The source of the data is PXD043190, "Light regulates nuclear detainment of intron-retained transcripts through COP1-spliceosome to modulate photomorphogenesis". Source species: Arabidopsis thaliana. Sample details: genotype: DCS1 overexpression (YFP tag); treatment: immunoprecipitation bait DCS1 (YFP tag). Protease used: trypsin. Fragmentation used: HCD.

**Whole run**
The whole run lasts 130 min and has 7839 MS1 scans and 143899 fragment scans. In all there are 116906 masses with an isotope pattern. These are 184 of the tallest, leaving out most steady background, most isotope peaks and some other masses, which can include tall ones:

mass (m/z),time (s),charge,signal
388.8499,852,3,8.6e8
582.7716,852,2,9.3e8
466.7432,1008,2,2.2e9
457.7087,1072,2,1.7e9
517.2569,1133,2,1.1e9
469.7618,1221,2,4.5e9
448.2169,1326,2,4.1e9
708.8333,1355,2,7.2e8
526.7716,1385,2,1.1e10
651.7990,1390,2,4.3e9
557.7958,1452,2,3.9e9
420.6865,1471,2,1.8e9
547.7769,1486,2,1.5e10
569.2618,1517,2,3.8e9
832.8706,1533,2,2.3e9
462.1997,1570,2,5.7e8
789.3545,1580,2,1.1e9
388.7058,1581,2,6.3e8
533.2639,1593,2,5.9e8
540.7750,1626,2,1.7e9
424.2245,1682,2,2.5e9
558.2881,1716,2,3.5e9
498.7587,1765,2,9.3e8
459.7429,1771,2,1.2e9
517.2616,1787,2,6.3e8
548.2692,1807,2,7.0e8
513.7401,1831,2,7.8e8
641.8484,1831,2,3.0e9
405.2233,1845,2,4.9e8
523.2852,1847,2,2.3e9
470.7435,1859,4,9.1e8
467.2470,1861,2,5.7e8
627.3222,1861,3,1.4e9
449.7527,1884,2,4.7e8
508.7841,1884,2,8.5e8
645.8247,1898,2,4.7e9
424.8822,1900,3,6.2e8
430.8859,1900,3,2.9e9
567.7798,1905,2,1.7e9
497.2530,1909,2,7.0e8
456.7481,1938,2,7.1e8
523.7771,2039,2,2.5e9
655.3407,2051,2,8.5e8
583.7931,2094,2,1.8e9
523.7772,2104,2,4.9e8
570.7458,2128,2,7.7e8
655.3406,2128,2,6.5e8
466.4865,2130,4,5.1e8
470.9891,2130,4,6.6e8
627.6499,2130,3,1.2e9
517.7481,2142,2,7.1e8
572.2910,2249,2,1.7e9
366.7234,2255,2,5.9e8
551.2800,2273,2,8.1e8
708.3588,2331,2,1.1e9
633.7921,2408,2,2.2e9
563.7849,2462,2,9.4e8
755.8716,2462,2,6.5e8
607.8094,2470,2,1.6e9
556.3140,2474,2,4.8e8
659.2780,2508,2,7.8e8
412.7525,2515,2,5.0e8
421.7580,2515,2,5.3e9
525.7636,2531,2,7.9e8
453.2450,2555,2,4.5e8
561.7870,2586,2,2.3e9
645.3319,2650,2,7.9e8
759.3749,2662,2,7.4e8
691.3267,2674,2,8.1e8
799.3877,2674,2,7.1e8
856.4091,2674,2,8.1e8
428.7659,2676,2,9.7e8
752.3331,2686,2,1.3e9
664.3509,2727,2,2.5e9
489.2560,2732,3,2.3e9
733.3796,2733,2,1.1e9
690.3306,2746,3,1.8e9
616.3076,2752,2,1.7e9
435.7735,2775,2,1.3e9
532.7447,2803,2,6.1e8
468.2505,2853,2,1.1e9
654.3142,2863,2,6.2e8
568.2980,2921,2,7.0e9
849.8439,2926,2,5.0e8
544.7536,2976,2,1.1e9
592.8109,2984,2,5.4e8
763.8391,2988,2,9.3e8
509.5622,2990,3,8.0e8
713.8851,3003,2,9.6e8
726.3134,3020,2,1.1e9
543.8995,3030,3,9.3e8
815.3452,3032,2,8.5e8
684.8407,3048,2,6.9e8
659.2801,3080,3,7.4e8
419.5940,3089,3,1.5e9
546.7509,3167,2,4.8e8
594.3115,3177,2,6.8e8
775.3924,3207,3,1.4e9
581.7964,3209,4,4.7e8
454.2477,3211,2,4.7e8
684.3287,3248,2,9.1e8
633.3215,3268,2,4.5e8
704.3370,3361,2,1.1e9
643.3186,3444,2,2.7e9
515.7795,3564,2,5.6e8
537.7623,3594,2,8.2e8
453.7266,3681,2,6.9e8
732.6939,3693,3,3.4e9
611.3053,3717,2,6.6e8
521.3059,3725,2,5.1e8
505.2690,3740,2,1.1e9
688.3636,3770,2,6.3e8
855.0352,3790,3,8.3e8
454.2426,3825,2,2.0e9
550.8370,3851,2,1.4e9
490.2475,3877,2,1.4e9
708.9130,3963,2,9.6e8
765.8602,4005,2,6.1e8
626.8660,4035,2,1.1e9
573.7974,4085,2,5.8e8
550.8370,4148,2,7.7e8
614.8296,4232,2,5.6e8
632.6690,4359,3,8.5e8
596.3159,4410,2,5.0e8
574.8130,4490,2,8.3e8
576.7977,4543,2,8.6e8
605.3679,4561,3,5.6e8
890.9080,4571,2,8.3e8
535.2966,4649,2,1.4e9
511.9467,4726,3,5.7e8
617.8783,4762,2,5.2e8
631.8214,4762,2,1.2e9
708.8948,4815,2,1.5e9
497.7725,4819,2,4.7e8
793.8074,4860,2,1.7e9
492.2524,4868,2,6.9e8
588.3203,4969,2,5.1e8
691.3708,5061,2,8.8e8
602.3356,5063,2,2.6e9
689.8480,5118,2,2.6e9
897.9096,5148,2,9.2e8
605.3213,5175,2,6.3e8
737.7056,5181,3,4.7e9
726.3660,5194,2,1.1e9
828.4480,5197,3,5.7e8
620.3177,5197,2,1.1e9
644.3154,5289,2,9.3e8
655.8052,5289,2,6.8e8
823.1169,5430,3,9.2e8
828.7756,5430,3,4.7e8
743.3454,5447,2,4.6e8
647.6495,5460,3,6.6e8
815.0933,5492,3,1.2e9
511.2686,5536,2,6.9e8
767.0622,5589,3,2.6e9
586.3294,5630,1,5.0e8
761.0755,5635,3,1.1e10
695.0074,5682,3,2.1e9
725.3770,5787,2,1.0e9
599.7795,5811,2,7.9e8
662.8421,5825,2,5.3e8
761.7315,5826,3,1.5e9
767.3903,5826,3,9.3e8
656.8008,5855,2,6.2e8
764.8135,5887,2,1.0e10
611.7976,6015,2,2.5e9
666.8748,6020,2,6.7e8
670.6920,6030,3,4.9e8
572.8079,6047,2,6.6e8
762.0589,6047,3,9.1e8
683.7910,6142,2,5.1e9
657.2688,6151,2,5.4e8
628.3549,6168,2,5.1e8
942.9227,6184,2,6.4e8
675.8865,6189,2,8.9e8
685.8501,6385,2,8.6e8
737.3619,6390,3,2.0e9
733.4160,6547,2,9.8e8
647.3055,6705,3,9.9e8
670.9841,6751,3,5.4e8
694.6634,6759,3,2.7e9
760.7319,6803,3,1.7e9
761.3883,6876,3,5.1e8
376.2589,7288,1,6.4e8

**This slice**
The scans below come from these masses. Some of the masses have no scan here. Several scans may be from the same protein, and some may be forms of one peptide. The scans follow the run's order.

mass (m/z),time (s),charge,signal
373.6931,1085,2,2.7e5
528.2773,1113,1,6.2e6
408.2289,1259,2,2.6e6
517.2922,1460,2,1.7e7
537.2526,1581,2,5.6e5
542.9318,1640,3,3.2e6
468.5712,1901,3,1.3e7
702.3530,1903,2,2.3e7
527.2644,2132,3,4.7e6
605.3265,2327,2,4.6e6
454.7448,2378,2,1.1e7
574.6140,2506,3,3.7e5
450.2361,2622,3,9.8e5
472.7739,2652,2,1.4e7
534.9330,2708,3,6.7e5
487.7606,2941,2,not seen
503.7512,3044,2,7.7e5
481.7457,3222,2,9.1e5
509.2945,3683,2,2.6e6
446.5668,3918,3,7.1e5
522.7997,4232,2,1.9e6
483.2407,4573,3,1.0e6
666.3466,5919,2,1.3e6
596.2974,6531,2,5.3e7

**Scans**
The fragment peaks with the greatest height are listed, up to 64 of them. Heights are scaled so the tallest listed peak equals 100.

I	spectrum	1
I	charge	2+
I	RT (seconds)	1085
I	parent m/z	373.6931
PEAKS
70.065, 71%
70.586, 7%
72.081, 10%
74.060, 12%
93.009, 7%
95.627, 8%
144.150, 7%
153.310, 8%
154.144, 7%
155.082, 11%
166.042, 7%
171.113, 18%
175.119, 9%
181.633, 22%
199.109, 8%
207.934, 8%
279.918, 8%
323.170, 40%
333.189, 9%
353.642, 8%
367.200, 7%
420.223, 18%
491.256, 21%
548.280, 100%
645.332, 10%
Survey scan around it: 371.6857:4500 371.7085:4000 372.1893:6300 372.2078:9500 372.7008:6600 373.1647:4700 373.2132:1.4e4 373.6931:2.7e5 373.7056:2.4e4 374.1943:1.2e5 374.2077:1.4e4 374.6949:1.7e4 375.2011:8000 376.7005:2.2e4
What it could be:
* TPGASSAR (near certain)
Protein: 14-3-3-like protein GF14 chi (GRF1, P42643)
Ions assigned:
  70.065 imm(P)
  74.060 a1
  155.082 internal-PG
  171.113 a2
  175.119 y1
  199.109 b2
  323.170 y7(2+)
  333.189 y3
  420.223 y4
  491.256 y5
  548.280 y6
  645.332 y7

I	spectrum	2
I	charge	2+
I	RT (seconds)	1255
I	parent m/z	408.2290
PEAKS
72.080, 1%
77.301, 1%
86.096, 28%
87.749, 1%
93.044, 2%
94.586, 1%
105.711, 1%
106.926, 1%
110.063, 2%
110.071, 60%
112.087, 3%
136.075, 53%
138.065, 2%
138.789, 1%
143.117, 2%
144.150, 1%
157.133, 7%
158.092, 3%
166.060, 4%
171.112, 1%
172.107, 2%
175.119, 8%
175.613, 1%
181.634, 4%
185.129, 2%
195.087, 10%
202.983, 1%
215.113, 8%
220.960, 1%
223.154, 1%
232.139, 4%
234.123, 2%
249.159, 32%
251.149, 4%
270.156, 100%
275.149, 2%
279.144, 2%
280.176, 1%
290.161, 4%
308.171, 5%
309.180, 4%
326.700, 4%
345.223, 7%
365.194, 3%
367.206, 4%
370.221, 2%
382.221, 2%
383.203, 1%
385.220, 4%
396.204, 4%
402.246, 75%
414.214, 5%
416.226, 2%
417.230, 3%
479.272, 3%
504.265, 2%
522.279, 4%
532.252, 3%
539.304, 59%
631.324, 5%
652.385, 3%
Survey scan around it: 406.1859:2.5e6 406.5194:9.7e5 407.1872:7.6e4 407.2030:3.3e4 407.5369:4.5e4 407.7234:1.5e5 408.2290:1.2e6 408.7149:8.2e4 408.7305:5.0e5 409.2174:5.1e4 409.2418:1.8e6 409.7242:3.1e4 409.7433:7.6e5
What it could be:
* YIHGIGR (near certain)
Protein: Small ribosomal subunit protein uS13c (RPS13, P42732)
Ions assigned:
  86.096 imm(L/I)
  110.071 imm(H)
  112.087 imm(R-17)
  136.075 imm(Y)
  143.117 internal-GI-28
  158.092 y1-17
  171.112 internal-GI
  175.119 y1
  195.087 internal-HG
  215.113 y2-17
  223.154 internal-IH-28
  232.139 y2
  249.159 a2
  251.149 internal-IH
  270.156 y5(2+)
  308.171 internal-IHG
  326.700 y6(2+)
  345.223 y3
  365.194 internal-HGIG
  385.220 y4-17
  396.204 b3-18
  402.246 y4
  414.214 b3
  522.279 y5-17
  539.304 y5
  652.385 y6

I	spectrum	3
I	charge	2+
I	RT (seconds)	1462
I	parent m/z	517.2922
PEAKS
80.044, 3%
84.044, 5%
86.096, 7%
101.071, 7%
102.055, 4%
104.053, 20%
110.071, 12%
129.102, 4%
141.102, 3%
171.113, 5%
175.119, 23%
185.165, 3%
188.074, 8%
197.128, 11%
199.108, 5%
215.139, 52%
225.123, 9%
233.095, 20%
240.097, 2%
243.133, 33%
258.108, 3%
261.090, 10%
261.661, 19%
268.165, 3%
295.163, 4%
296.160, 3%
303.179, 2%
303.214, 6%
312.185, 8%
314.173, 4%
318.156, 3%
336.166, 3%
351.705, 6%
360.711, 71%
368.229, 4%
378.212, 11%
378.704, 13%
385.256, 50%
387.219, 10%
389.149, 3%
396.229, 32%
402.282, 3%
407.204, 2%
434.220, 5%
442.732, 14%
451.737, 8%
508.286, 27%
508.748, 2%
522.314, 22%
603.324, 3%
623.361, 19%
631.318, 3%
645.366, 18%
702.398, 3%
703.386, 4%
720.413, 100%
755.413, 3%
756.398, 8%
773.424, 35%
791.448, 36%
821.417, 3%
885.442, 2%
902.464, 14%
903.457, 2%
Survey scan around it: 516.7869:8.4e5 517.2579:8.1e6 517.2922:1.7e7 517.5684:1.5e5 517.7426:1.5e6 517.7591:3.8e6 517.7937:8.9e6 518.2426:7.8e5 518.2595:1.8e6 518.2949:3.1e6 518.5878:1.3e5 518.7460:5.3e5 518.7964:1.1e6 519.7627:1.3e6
What it could be:
* ELAPTHPIR (near certain)
Protein: 14-3-3-like protein GF14 chi (GRF1, P42643) (or a close relative)
Ions assigned:
  84.044 imm(E-18)
  86.096 imm(L/I)
  102.055 a1
  110.071 imm(H)
  171.113 internal-PT-28
  175.119 y1
  199.108 internal-PT
  215.139 a2
  225.123 b2-18
  243.133 b2
  261.661 y4(2+)
  296.160 b3-18
  303.179 y5-18(2+)
  312.185 y5(2+)
  314.173 b3
  318.156 internal-PTH-18
  336.166 internal-PTH
  351.705 y6-18(2+)
  360.711 y6(2+)
  368.229 y3-17
  385.256 y3
  396.229 y7(2+)
  407.204 internal-APTH
  508.286 prec-18(2+)
  522.314 y4
  623.361 y5
  631.318 b6-18
  702.398 y6-18
  703.386 y6-17
  720.413 y6
  791.448 y7

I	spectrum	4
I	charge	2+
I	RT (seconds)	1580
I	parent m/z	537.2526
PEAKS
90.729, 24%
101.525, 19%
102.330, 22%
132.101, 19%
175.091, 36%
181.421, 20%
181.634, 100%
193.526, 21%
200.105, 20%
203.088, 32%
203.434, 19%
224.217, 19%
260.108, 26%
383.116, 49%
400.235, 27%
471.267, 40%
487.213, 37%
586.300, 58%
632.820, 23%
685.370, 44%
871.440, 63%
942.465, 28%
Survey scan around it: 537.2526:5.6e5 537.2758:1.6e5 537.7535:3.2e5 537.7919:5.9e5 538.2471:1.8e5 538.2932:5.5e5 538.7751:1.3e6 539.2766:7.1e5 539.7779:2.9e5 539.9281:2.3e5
What it could be:
* MAGEVDAPGAR (near certain)
Protein: E3 ubiquitin-protein ligase UPL7 (UPL7, Q9SCQ2)
Ions assigned:
  175.091 a2
  203.088 b2
  260.108 b3
  400.235 y4
  471.267 y5
  586.300 y6
  685.370 y7
  871.440 y9
  942.465 y10

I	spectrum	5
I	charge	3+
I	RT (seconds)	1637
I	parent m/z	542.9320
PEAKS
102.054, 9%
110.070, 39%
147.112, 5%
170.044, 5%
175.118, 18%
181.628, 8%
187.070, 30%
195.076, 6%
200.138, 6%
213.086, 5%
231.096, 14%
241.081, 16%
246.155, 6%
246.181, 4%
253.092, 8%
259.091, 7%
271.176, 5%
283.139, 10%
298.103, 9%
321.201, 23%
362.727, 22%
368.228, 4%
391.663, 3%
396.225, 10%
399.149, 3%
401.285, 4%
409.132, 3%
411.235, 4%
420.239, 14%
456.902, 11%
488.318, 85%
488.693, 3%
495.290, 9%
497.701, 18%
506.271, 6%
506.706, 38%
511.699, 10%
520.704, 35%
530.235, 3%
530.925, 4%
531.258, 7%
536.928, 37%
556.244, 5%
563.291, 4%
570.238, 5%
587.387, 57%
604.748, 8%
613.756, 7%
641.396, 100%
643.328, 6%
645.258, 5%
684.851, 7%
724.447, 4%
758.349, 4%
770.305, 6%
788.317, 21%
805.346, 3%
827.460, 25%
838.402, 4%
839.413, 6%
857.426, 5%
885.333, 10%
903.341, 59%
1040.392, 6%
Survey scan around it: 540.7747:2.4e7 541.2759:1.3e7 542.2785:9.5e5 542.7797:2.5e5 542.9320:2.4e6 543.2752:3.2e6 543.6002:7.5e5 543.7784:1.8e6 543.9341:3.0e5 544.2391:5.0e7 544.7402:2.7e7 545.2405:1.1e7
What it could be:
* EESRGNDDHVSLIR (near certain)
Protein: 14-3-3-like protein GF14 chi (GRF1, P42643)
Ions assigned:
  102.054 a1
  110.070 imm(H)
  175.118 y1
  231.096 a2
  241.081 b2-18
  253.092 internal-DH
  259.091 b2
  271.176 y2-17
  362.727 y6(2+)
  401.285 y3
  411.235 y7-18(2+)
  420.239 y7(2+)
  456.902 y12(3+)
  488.318 y4
  511.699 b9-18(2+)
  520.704 b9(2+)
  536.928 prec-18(3+)
  570.238 b10(2+)
  587.387 y5
  604.748 b11-18(2+)
  613.756 b11(2+)
  684.851 y12(2+)
  724.447 y6
  770.305 b7-18
  788.317 b7
  885.333 b8-18
  903.341 b8
  1040.392 b9

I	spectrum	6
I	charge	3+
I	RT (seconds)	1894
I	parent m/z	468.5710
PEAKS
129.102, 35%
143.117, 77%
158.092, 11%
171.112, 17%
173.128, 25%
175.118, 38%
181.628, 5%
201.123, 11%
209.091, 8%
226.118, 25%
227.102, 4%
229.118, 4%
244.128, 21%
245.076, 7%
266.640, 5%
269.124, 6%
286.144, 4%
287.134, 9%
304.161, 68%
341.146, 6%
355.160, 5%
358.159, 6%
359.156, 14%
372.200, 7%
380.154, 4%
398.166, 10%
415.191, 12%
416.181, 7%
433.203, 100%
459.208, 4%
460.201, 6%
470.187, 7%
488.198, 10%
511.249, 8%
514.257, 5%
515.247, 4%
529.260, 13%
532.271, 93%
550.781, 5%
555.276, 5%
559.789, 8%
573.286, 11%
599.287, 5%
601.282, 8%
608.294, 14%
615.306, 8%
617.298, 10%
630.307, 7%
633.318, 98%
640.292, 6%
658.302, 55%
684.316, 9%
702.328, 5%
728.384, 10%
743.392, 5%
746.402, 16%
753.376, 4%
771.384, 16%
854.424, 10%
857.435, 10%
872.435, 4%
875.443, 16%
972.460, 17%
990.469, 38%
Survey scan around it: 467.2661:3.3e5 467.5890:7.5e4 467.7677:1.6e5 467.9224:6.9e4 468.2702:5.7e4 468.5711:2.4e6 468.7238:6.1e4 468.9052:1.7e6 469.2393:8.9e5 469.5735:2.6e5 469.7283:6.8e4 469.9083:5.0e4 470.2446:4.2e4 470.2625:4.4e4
What it could be:
* AVDKDELTVEER (near certain)
Protein: 14-3-3-like protein GF14 chi (GRF1, P42643) (or a close relative)
Ions assigned:
  143.117 a2
  158.092 y1-17
  171.112 b2
  173.128 internal-TV-28
  175.118 y1
  201.123 internal-TV
  229.118 internal-VE
  244.128 internal-DK
  245.076 internal-DE
  266.640 y4(2+)
  287.134 y2-17
  304.161 y2
  358.159 internal-DEL
  359.156 internal-DKD
  415.191 y3-18
  416.181 y3-17
  433.203 y3
  459.208 internal-DELT
  488.198 internal-DKDE
  511.249 b5-18
  514.257 y4-18
  515.247 y4-17
  529.260 b5
  532.271 y4
  550.781 b10(2+)
  559.789 y9(2+)
  608.294 y10-18(2+)
  617.298 y10(2+)
  630.307 a6
  633.318 y5
  640.292 b6-18
  658.302 b6
  728.384 y6-18
  743.392 a7
  746.402 y6
  753.376 b7-18
  771.384 b7
  854.424 b8-18
  857.435 y7-18
  872.435 b8
  875.443 y7
  972.460 y8-18
  990.469 y8

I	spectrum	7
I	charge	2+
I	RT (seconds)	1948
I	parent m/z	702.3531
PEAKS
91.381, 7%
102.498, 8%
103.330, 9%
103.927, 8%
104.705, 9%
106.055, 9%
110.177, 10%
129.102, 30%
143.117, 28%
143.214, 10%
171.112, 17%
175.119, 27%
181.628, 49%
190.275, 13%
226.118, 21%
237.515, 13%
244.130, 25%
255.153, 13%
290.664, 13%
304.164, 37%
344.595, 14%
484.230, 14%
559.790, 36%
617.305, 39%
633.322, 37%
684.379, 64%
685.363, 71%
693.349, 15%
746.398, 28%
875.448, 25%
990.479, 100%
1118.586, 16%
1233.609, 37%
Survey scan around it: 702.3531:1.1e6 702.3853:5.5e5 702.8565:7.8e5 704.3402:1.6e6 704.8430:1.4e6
The same neutral mass as scan 6, in a different charge state. Shared peaks include that scan's y1, y2, y5, y6, y7, y8, y9(2+) and y10(2+).
What it could be:
* AVDKDELTVEER (near certain)
Protein: 14-3-3-like protein GF14 chi (GRF1, P42643) (or a close relative)
Ions assigned:
  143.117 a2
  171.112 b2
  175.119 y1
  244.130 internal-DK
  304.164 y2
  559.790 y9(2+)
  617.305 y10(2+)
  633.322 y5
  693.349 prec-18(2+)
  746.398 y6
  875.448 y7
  990.479 y8
  1118.586 y9
  1233.609 y10

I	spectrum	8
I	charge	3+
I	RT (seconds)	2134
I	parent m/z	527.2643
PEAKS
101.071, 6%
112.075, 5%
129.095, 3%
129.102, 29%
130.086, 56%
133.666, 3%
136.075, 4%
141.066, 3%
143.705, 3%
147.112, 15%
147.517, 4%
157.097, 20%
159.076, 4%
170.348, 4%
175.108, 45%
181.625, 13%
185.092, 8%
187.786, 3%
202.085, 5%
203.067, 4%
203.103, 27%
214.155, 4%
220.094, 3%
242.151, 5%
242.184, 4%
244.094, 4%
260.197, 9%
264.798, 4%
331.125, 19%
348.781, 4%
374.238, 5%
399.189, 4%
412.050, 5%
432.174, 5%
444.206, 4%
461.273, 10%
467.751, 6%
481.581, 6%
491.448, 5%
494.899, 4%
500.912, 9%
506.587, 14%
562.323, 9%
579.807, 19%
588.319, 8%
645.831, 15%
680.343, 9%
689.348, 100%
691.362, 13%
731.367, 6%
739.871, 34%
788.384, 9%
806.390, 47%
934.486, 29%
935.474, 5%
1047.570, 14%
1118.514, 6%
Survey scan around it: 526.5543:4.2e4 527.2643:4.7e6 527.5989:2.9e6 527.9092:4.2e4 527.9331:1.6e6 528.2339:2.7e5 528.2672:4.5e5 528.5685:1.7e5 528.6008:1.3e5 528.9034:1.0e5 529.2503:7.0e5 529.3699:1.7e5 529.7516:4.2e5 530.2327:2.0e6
What it could be:
* TTSDQLKDETSNLK (near certain)
Protein: COP1-interactive protein 1 (CIP1, F4JZY1)
Ions assigned:
  101.071 imm(Q)
  129.102 y1-18
  130.086 y1-17
  147.112 y1
  175.108 a2
  185.092 b2-18
  203.067 internal-SD
  203.103 b2
  214.155 internal-QL-28
  242.151 internal-QL
  242.184 y2-18
  244.094 internal-DQ
  260.197 y2
  331.125 internal-SDQ
  374.238 y3
  432.174 internal-TSDQ
  444.206 internal-SDQL
  461.273 y4
  467.751 y8(2+)
  562.323 y5
  579.807 y10-17(2+)
  588.319 y10(2+)
  645.831 y11(2+)
  680.343 y12-18(2+)
  689.348 y12(2+)
  691.362 y6
  739.871 y13(2+)
  788.384 y7-18
  806.390 y7
  934.486 y8
  1047.570 y9

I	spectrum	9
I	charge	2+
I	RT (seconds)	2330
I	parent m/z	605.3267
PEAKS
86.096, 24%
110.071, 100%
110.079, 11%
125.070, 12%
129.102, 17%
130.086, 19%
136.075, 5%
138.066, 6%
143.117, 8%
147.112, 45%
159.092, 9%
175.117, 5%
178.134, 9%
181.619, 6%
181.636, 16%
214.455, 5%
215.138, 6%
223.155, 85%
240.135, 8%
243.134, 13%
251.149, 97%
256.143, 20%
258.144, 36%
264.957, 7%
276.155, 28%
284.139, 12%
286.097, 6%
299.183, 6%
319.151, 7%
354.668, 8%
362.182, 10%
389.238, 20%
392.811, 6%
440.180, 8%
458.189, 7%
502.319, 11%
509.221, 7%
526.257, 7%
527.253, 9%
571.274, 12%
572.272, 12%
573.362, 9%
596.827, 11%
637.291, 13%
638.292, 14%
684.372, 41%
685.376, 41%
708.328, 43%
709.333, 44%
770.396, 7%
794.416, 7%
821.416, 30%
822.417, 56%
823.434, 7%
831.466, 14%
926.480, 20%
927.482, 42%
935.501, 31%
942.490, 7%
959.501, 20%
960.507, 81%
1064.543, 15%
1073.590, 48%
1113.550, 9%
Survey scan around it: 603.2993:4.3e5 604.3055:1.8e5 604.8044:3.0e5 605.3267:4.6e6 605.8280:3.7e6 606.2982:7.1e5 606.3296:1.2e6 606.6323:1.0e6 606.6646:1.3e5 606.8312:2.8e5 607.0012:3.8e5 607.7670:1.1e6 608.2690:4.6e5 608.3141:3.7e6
What it could be:
* HLEEQALLEK (near certain)
Protein: COP1-interactive protein 1 (CIP1, F4JZY1)
Ions assigned:
  86.096 imm(L/I)
  110.071 imm(H)
  129.102 y1-18
  130.086 y1-17
  147.112 y1
  215.138 internal-LE-28
  223.155 a2
  243.134 internal-LE
  251.149 b2
  258.144 y2-18
  276.155 y2
  319.151 b5(2+)
  354.668 b6(2+)
  362.182 b3-18
  389.238 y3
  458.189 internal-EEQA
  502.319 y4
  573.362 y5
  637.291 b5
  708.328 b6
  821.416 b7
  959.501 y8

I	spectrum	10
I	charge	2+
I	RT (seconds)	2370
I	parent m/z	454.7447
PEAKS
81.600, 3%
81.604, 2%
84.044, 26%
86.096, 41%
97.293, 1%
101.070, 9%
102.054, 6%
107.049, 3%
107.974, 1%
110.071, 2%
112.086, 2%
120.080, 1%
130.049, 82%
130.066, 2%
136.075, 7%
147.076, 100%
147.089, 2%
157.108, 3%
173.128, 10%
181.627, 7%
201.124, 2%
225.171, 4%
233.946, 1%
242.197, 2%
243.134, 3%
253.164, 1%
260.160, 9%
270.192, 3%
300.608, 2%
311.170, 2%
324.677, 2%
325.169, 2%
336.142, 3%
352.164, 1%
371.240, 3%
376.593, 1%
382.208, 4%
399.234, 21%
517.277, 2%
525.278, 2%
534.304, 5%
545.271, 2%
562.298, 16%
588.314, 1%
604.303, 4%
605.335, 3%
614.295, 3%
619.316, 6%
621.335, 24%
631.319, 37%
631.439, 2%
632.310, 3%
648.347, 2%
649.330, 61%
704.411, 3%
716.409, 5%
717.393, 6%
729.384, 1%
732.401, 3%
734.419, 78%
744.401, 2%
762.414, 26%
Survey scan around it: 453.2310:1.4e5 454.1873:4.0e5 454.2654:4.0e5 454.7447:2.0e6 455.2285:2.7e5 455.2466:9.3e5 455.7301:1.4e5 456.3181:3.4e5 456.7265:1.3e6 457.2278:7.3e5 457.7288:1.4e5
What it could be:
* RIEYSLQ (near certain)
Protein: Small ribosomal subunit protein uS13c (RPS13, P42732)
Ions assigned:
  84.044 imm(E-18)
  86.096 imm(L/I)
  101.070 imm(Q)
  102.054 imm(E)
  112.086 imm(R-17)
  130.049 y1-17
  136.075 imm(Y)
  147.076 y1
  173.128 internal-SL-28
  201.124 internal-SL
  242.197 a2
  243.134 y2-17
  253.164 b2-17
  260.160 y2
  270.192 b2
  325.169 b5(2+)
  371.240 a3
  382.208 b3-17
  399.234 b3
  534.304 a4
  545.271 b4-17
  562.298 b4
  621.335 a5
  631.319 b5-18
  649.330 b5
  734.419 a6
  744.401 b6-18
  762.414 b6

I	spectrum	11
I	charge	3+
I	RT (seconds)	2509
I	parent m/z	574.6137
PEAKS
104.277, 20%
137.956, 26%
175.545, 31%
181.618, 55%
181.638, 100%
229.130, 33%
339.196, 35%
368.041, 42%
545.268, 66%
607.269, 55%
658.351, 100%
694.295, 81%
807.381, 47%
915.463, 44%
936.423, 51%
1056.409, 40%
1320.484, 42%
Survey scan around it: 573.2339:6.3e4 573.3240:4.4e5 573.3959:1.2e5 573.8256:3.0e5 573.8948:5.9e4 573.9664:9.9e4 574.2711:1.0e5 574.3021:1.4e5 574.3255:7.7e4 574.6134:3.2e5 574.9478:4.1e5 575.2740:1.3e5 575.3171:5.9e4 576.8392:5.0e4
What it could be:
* RAESTIQELSSESER (very likely)
Protein: COP1-interactive protein 1 (CIP1, F4JZY1)
Ions assigned:
  545.268 b5
  607.269 y5
  658.351 b6
  694.295 y6
  807.381 y7
  915.463 b8
  936.423 y8

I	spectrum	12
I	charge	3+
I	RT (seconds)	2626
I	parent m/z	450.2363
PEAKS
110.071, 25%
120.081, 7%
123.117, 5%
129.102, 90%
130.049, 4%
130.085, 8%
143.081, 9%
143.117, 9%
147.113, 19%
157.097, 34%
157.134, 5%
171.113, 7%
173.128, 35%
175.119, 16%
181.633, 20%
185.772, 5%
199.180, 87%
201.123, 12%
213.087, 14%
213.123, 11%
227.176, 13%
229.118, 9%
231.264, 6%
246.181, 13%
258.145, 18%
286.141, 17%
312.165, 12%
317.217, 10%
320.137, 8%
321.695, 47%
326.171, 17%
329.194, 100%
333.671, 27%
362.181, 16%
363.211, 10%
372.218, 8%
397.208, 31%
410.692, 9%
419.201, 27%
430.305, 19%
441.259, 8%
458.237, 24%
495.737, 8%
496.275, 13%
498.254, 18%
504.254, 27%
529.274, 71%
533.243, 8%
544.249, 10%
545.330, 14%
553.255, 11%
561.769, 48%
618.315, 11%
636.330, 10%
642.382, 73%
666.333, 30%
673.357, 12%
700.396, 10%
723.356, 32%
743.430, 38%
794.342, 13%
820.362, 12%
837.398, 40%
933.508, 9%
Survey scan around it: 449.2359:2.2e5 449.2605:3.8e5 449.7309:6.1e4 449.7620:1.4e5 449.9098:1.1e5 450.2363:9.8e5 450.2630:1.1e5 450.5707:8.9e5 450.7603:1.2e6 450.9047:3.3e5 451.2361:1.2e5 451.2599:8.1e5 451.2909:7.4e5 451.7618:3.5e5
What it could be:
* LLDGLNGHAEPGR (near certain)
Protein: ABC transporter G family member 12 (ABCG12, Q9C8K2)
Ions assigned:
  110.071 imm(H)
  143.117 internal-GL-28
  171.113 internal-GL
  175.119 y1
  199.180 a2
  201.123 internal-LD-28
  227.176 b2
  229.118 internal-LD
  286.141 internal-LDG
  312.165 y3-17
  329.194 y3
  333.671 y6(2+)
  362.181 y7(2+)
  410.692 y8-17(2+)
  419.201 y8(2+)
  458.237 y4
  495.737 y10-17(2+)
  504.254 y10(2+)
  529.274 y5
  553.255 y11-17(2+)
  561.769 y11(2+)
  618.315 y12(2+)
  666.333 y6
  723.356 y7
  837.398 y8

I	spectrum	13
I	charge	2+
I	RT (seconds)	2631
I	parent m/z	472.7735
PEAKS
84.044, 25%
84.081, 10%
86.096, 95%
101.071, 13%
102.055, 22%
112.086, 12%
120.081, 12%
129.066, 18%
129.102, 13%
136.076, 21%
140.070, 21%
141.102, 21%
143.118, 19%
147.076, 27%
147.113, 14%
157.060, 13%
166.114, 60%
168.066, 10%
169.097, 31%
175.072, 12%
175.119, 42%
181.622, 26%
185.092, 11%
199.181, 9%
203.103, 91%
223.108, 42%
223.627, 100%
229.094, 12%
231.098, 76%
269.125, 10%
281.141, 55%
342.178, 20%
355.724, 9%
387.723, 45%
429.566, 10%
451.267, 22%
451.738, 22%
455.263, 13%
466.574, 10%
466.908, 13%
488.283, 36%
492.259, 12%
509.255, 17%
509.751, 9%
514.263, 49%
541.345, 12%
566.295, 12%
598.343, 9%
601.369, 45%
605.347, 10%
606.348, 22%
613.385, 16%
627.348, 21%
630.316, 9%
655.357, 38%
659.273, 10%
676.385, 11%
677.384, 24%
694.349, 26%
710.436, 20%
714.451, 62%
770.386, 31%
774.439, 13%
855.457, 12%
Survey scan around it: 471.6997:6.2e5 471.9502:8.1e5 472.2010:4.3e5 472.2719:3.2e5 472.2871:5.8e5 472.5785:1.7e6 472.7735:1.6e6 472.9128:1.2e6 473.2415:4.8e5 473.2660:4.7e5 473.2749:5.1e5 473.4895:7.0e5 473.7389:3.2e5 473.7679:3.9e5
What it could be:
* TELINNLK (very likely)
Protein: COP1-interactive protein 1 (CIP1, F4JZY1)
Ions assigned:
  84.044 imm(E-18)
  84.081 imm(K-17)
  86.096 imm(L/I)
  102.055 imm(E)
  129.102 y1-18
  147.113 y1
  203.103 a2
  231.098 b2
  342.178 internal-INN
  455.263 internal-LINN
  488.283 y4
  601.369 y5
  714.451 y6

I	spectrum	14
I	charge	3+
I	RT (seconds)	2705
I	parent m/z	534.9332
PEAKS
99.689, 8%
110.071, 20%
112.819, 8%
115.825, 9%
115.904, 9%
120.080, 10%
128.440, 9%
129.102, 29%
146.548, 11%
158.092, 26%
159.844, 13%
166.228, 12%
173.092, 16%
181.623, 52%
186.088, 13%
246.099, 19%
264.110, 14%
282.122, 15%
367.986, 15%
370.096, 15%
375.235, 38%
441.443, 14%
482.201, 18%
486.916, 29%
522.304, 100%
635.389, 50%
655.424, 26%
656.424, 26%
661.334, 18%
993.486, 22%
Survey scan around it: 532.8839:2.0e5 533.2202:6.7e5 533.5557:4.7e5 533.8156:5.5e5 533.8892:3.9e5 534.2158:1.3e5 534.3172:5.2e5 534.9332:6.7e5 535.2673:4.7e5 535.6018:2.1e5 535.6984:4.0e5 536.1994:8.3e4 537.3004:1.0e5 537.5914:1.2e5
What it could be:
* GSHAEKDNELFSLR (very likely)
Protein: COP1-interactive protein 1 (CIP1, F4JZY1)
Ions assigned:
  110.071 imm(H)
  120.080 imm(F)
  158.092 y1-17
  264.110 b3-18
  282.122 b3
  375.235 y3
  482.201 b5
  486.916 y12(3+)
  522.304 y4
  635.389 y5
  661.334 y11(2+)
  993.486 y8

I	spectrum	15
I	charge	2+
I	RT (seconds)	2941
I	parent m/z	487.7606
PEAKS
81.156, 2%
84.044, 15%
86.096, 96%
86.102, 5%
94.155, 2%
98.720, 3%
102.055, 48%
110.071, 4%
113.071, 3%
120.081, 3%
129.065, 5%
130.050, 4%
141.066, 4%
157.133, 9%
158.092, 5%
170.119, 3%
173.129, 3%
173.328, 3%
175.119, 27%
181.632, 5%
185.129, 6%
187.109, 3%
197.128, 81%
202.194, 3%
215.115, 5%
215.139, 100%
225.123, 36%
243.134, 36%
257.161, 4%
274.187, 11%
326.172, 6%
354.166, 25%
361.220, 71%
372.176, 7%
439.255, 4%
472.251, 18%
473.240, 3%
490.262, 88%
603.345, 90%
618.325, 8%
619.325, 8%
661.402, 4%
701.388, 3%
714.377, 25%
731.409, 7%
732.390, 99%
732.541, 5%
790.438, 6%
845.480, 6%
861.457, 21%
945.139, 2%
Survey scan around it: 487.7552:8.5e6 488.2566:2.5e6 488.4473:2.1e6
What it could be:
* ELELESVR (near certain)
Protein: COP1-interactive protein 1 (CIP1, F4JZY1)
Ions assigned:
  84.044 imm(E-18)
  86.096 imm(L/I)
  102.055 a1
  158.092 y1-17
  175.119 y1
  187.109 internal-SV
  215.139 a2
  225.123 b2-18
  243.134 b2
  257.161 y2-17
  274.187 y2
  354.166 b3-18
  361.220 y3
  372.176 b3
  472.251 y4-18
  473.240 y4-17
  490.262 y4
  603.345 y5
  714.377 y6-18
  732.390 y6
  845.480 y7

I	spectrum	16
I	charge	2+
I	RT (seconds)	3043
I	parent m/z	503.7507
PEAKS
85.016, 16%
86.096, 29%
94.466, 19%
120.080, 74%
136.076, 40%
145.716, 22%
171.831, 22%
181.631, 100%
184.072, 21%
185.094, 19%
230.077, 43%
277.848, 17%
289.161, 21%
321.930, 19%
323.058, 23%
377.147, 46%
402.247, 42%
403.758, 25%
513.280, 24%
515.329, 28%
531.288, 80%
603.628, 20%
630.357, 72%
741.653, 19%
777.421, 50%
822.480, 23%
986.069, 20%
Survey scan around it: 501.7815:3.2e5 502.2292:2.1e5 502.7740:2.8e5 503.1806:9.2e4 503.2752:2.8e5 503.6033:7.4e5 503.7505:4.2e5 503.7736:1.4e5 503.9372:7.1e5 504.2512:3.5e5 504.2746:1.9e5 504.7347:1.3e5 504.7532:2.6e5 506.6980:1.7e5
What it could be:
* NDFVEIGGR (near certain)
Protein: hypothetical protein (AT9943_LOCUS13182, A0A7G2EV83)
Ions assigned:
  86.096 imm(L/I)
  120.080 imm(F)
  230.077 b2
  289.161 y3
  377.147 b3
  402.247 y4
  513.280 y5-18
  531.288 y5
  630.357 y6
  777.421 y7

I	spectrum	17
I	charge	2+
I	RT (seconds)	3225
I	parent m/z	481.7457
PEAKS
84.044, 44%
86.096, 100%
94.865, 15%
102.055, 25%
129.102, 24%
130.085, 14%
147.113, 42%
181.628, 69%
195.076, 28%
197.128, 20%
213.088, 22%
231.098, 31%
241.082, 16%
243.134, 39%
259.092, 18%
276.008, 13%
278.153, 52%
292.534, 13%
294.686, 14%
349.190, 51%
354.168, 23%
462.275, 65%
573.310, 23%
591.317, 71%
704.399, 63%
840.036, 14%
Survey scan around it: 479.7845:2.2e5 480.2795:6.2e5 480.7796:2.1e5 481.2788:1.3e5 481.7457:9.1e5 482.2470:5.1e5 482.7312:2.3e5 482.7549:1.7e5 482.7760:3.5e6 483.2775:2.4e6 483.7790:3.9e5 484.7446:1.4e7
What it could be:
* EELELAMK (near certain)
Protein: Calcium-dependent protein kinase 3 (CPK3, Q42479)
Ions assigned:
  84.044 imm(E-18)
  86.096 imm(L/I)
  102.055 a1
  129.102 y1-18
  130.085 y1-17
  147.113 y1
  231.098 a2
  241.082 b2-18
  243.134 internal-EL
  259.092 b2
  278.153 y2
  349.190 y3
  354.168 b3-18
  462.275 y4
  573.310 y5-18
  591.317 y5
  704.399 y6

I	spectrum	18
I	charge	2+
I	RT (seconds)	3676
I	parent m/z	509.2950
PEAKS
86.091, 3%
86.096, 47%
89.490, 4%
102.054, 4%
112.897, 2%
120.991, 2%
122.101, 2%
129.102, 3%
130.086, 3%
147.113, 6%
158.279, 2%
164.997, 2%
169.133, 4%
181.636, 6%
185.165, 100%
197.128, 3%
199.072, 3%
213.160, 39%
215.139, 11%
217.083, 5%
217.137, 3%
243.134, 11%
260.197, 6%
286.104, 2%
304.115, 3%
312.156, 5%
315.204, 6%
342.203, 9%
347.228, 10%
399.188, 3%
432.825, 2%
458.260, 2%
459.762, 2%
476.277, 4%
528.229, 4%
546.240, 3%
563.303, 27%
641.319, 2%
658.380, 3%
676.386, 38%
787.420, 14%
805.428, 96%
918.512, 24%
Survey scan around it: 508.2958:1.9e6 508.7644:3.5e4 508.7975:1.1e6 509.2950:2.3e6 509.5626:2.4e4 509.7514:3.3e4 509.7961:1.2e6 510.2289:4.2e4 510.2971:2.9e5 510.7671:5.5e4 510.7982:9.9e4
What it could be:
* VLELSESLK (near certain)
Protein: COP1-interactive protein 1 (CIP1, F4JZY1)
Ions assigned:
  86.096 imm(L/I)
  102.054 imm(E)
  129.102 y1-18
  130.086 y1-17
  147.113 y1
  185.165 a2
  199.072 internal-SE-18
  213.160 b2
  215.139 internal-LE-28
  217.083 internal-SE
  243.134 internal-LE
  260.197 y2
  286.104 internal-SES-18
  304.115 internal-SES
  342.203 b3
  347.228 y3
  458.260 y4-18
  459.762 y8(2+)
  476.277 y4
  563.303 y5
  658.380 y6-18
  676.386 y6
  787.420 y7-18
  805.428 y7
  918.512 y8

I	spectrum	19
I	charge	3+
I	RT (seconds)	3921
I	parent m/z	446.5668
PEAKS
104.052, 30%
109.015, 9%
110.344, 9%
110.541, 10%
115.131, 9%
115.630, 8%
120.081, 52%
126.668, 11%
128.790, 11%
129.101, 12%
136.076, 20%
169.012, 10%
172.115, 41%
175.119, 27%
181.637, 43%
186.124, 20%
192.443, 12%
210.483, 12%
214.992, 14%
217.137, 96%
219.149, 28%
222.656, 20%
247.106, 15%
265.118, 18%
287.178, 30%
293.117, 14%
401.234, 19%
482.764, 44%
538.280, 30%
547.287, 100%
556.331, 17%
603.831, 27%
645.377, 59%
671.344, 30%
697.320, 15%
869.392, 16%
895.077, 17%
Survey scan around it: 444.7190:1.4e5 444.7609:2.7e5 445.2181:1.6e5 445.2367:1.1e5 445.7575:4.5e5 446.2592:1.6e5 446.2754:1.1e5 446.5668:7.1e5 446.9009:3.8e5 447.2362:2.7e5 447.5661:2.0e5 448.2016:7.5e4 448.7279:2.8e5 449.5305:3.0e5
What it could be:
* MIEYIDEIRR (near certain)
Protein: Diaminopimelate decarboxylase 1, chloroplastic (LYSA1, Q949X7) (or a close relative)
Ions assigned:
  104.052 imm(M)
  136.076 imm(Y)
  175.119 y1
  217.137 a2
  222.656 y3(2+)
  287.178 y4(2+)
  401.234 y6(2+)
  482.764 y7(2+)
  538.280 y8-18(2+)
  547.287 y8(2+)
  603.831 y9(2+)
  671.344 y5-17

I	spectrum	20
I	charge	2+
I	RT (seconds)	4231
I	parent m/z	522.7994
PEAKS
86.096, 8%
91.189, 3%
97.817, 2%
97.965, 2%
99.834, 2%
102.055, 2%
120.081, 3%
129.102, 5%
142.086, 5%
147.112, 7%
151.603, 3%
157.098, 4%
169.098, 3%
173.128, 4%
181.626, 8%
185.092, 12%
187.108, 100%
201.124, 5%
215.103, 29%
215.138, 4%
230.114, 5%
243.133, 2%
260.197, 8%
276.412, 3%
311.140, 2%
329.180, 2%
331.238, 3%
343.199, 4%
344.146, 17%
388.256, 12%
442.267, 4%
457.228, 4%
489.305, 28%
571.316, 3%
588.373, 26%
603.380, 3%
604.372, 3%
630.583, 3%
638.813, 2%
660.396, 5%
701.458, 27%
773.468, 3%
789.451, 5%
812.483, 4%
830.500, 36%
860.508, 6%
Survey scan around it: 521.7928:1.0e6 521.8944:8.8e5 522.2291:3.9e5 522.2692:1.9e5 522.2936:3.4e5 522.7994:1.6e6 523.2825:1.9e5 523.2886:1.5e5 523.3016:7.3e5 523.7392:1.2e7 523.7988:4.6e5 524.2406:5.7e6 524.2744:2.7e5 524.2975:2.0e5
What it could be:
* DVELVTGALK (near certain)
Protein: COP1-interactive protein 1 (CIP1, F4JZY1)
Ions assigned:
  86.096 imm(L/I)
  102.055 imm(E)
  129.102 y1-18
  147.112 y1
  173.128 internal-VT-28
  187.108 a2
  201.124 internal-VT
  215.103 b2
  215.138 internal-EL-28
  230.114 internal-TGA
  243.133 internal-EL
  260.197 y2
  329.180 internal-VTGA
  331.238 y3
  343.199 internal-TGAL
  344.146 b3
  388.256 y4
  457.228 b4
  489.305 y5
  588.373 y6
  701.458 y7
  812.483 y8-18
  830.500 y8

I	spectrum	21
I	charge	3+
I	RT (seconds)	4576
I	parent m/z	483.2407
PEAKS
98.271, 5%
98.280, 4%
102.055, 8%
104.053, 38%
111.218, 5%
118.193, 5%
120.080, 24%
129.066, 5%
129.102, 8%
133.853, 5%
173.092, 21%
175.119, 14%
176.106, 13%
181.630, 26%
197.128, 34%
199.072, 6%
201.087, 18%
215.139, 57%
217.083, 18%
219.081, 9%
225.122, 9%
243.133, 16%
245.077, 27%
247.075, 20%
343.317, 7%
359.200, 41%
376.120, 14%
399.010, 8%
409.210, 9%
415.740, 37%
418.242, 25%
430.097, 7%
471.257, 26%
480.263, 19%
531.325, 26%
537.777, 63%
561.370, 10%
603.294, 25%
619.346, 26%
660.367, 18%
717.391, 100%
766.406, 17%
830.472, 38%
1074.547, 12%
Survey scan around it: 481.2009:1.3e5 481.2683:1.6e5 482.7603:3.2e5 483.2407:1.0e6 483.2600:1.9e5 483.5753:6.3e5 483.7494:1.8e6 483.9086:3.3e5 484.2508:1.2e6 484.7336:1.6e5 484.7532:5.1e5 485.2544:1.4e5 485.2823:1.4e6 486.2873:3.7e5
What it could be:
* ELMDELGELKDR (near certain)
Protein: COP1-interactive protein 1 (CIP1, F4JZY1)
Ions assigned:
  102.055 a1
  104.053 imm(M)
  175.119 y1
  215.139 a2
  217.083 internal-DE-28
  219.081 internal-MD-28
  225.122 b2-18
  243.133 b2
  245.077 internal-DE
  247.075 internal-MD
  359.200 y6(2+)
  376.120 internal-MDE
  415.740 y7(2+)
  418.242 y3
  471.257 y8-18(2+)
  480.263 y8(2+)
  531.325 y4
  537.777 y9(2+)
  603.294 y10(2+)
  660.367 y5
  717.391 y6
  830.472 y7
  1074.547 y9

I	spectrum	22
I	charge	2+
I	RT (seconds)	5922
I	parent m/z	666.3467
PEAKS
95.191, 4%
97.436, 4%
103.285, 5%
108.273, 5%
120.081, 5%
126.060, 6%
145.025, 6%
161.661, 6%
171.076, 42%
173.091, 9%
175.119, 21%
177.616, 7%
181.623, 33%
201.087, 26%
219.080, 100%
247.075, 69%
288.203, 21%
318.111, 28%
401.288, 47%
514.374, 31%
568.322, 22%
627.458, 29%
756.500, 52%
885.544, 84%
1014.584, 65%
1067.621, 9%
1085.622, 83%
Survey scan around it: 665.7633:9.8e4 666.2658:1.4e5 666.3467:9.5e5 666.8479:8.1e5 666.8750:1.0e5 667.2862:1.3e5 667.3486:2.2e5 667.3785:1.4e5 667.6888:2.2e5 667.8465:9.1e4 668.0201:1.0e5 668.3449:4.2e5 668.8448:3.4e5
What it could be:
* DMAEEELIILR (near certain)
Protein: Small ribosomal subunit protein uS13c (RPS13, P42732)
Ions assigned:
  173.091 internal-AE-28
  175.119 y1
  201.087 internal-AE
  219.080 a2
  247.075 b2
  288.203 y2
  318.111 b3
  401.288 y3
  514.374 y4
  627.458 y5
  756.500 y6
  885.544 y7
  1014.584 y8
  1067.621 y9-18
  1085.622 y9

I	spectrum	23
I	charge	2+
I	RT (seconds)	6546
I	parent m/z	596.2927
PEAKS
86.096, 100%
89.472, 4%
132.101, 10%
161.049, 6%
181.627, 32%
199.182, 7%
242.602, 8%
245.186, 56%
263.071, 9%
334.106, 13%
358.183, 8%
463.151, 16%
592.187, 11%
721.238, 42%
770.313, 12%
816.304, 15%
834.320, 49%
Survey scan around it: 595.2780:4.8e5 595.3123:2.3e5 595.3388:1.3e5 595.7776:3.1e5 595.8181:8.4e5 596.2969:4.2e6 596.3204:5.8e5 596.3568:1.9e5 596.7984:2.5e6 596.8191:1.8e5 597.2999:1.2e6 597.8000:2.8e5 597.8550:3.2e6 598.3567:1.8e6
What it could be:
* DM(ox)AEEELIIL (near certain)
Protein: Small ribosomal subunit protein uS13c (RPS13, P42732)
Ions assigned:
  86.096 imm(L/I)
  132.101 y1
  245.186 y2
  263.071 b2
  334.106 b3
  463.151 b4
  592.187 b5
  721.238 b6
  816.304 b7-18
  834.320 b7

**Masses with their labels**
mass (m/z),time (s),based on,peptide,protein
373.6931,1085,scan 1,TPGASSAR,GRF1
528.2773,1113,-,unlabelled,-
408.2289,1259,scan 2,YIHGIGR,RPS13
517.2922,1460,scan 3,ELAPTHPIR,GRF1 (or a close relative)
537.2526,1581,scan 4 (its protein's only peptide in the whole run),MAGEVDAPGAR,UPL7 (rests on one peptide)
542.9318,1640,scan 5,EESRGNDDHVSLIR,GRF1
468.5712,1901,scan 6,AVDKDELTVEER,GRF1 (or a close relative)
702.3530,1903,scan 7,AVDKDELTVEER,GRF1 (or a close relative)
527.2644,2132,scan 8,TTSDQLKDETSNLK,CIP1
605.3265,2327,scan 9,HLEEQALLEK,CIP1
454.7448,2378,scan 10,RIEYSLQ,RPS13
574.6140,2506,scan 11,RAESTIQELSSESER,CIP1
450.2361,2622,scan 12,LLDGLNGHAEPGR,ABCG12
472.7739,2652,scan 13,TELINNLK,CIP1
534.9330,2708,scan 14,GSHAEKDNELFSLR,CIP1
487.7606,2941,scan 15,ELELESVR,CIP1
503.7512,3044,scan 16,NDFVEIGGR,hypothetical protein (A0A7G2EV83)
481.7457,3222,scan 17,EELELAMK,CPK3
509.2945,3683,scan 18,VLELSESLK,CIP1
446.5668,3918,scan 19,MIEYIDEIRR,LYSA1 (or a close relative)
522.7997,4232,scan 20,DVELVTGALK,CIP1
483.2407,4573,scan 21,ELMDELGELKDR,CIP1
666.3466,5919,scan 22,DMAEEELIILR,RPS13
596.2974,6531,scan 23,DM(ox)AEEELIIL,RPS13

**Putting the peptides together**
- Scans 1, 3, 5, 6 and 7: 4 peptides of 14-3-3-like protein GF14 chi (GRF1, P42643). These scans cover residues 3-10, 39-50, 78-91 and 170-178 of its 267 residues. 2 of the peptides could also come from a close relative.
- Scans 2, 10, 22 and 23: 4 peptides of Small ribosomal subunit protein uS13c (RPS13, P42732). These scans cover residues 60-73 and 92-102 of its 169 residues.
- Scans 8, 9, 11, 13, 14, 15, 18, 20 and 21: 9 peptides of COP1-interactive protein 1 (CIP1, F4JZY1). These scans cover residues 123-132, 252-265, 664-675, 900-914, 917-930, 958-966, 1039-1046, 1264-1271 and 1428-1437 of its 1586 residues.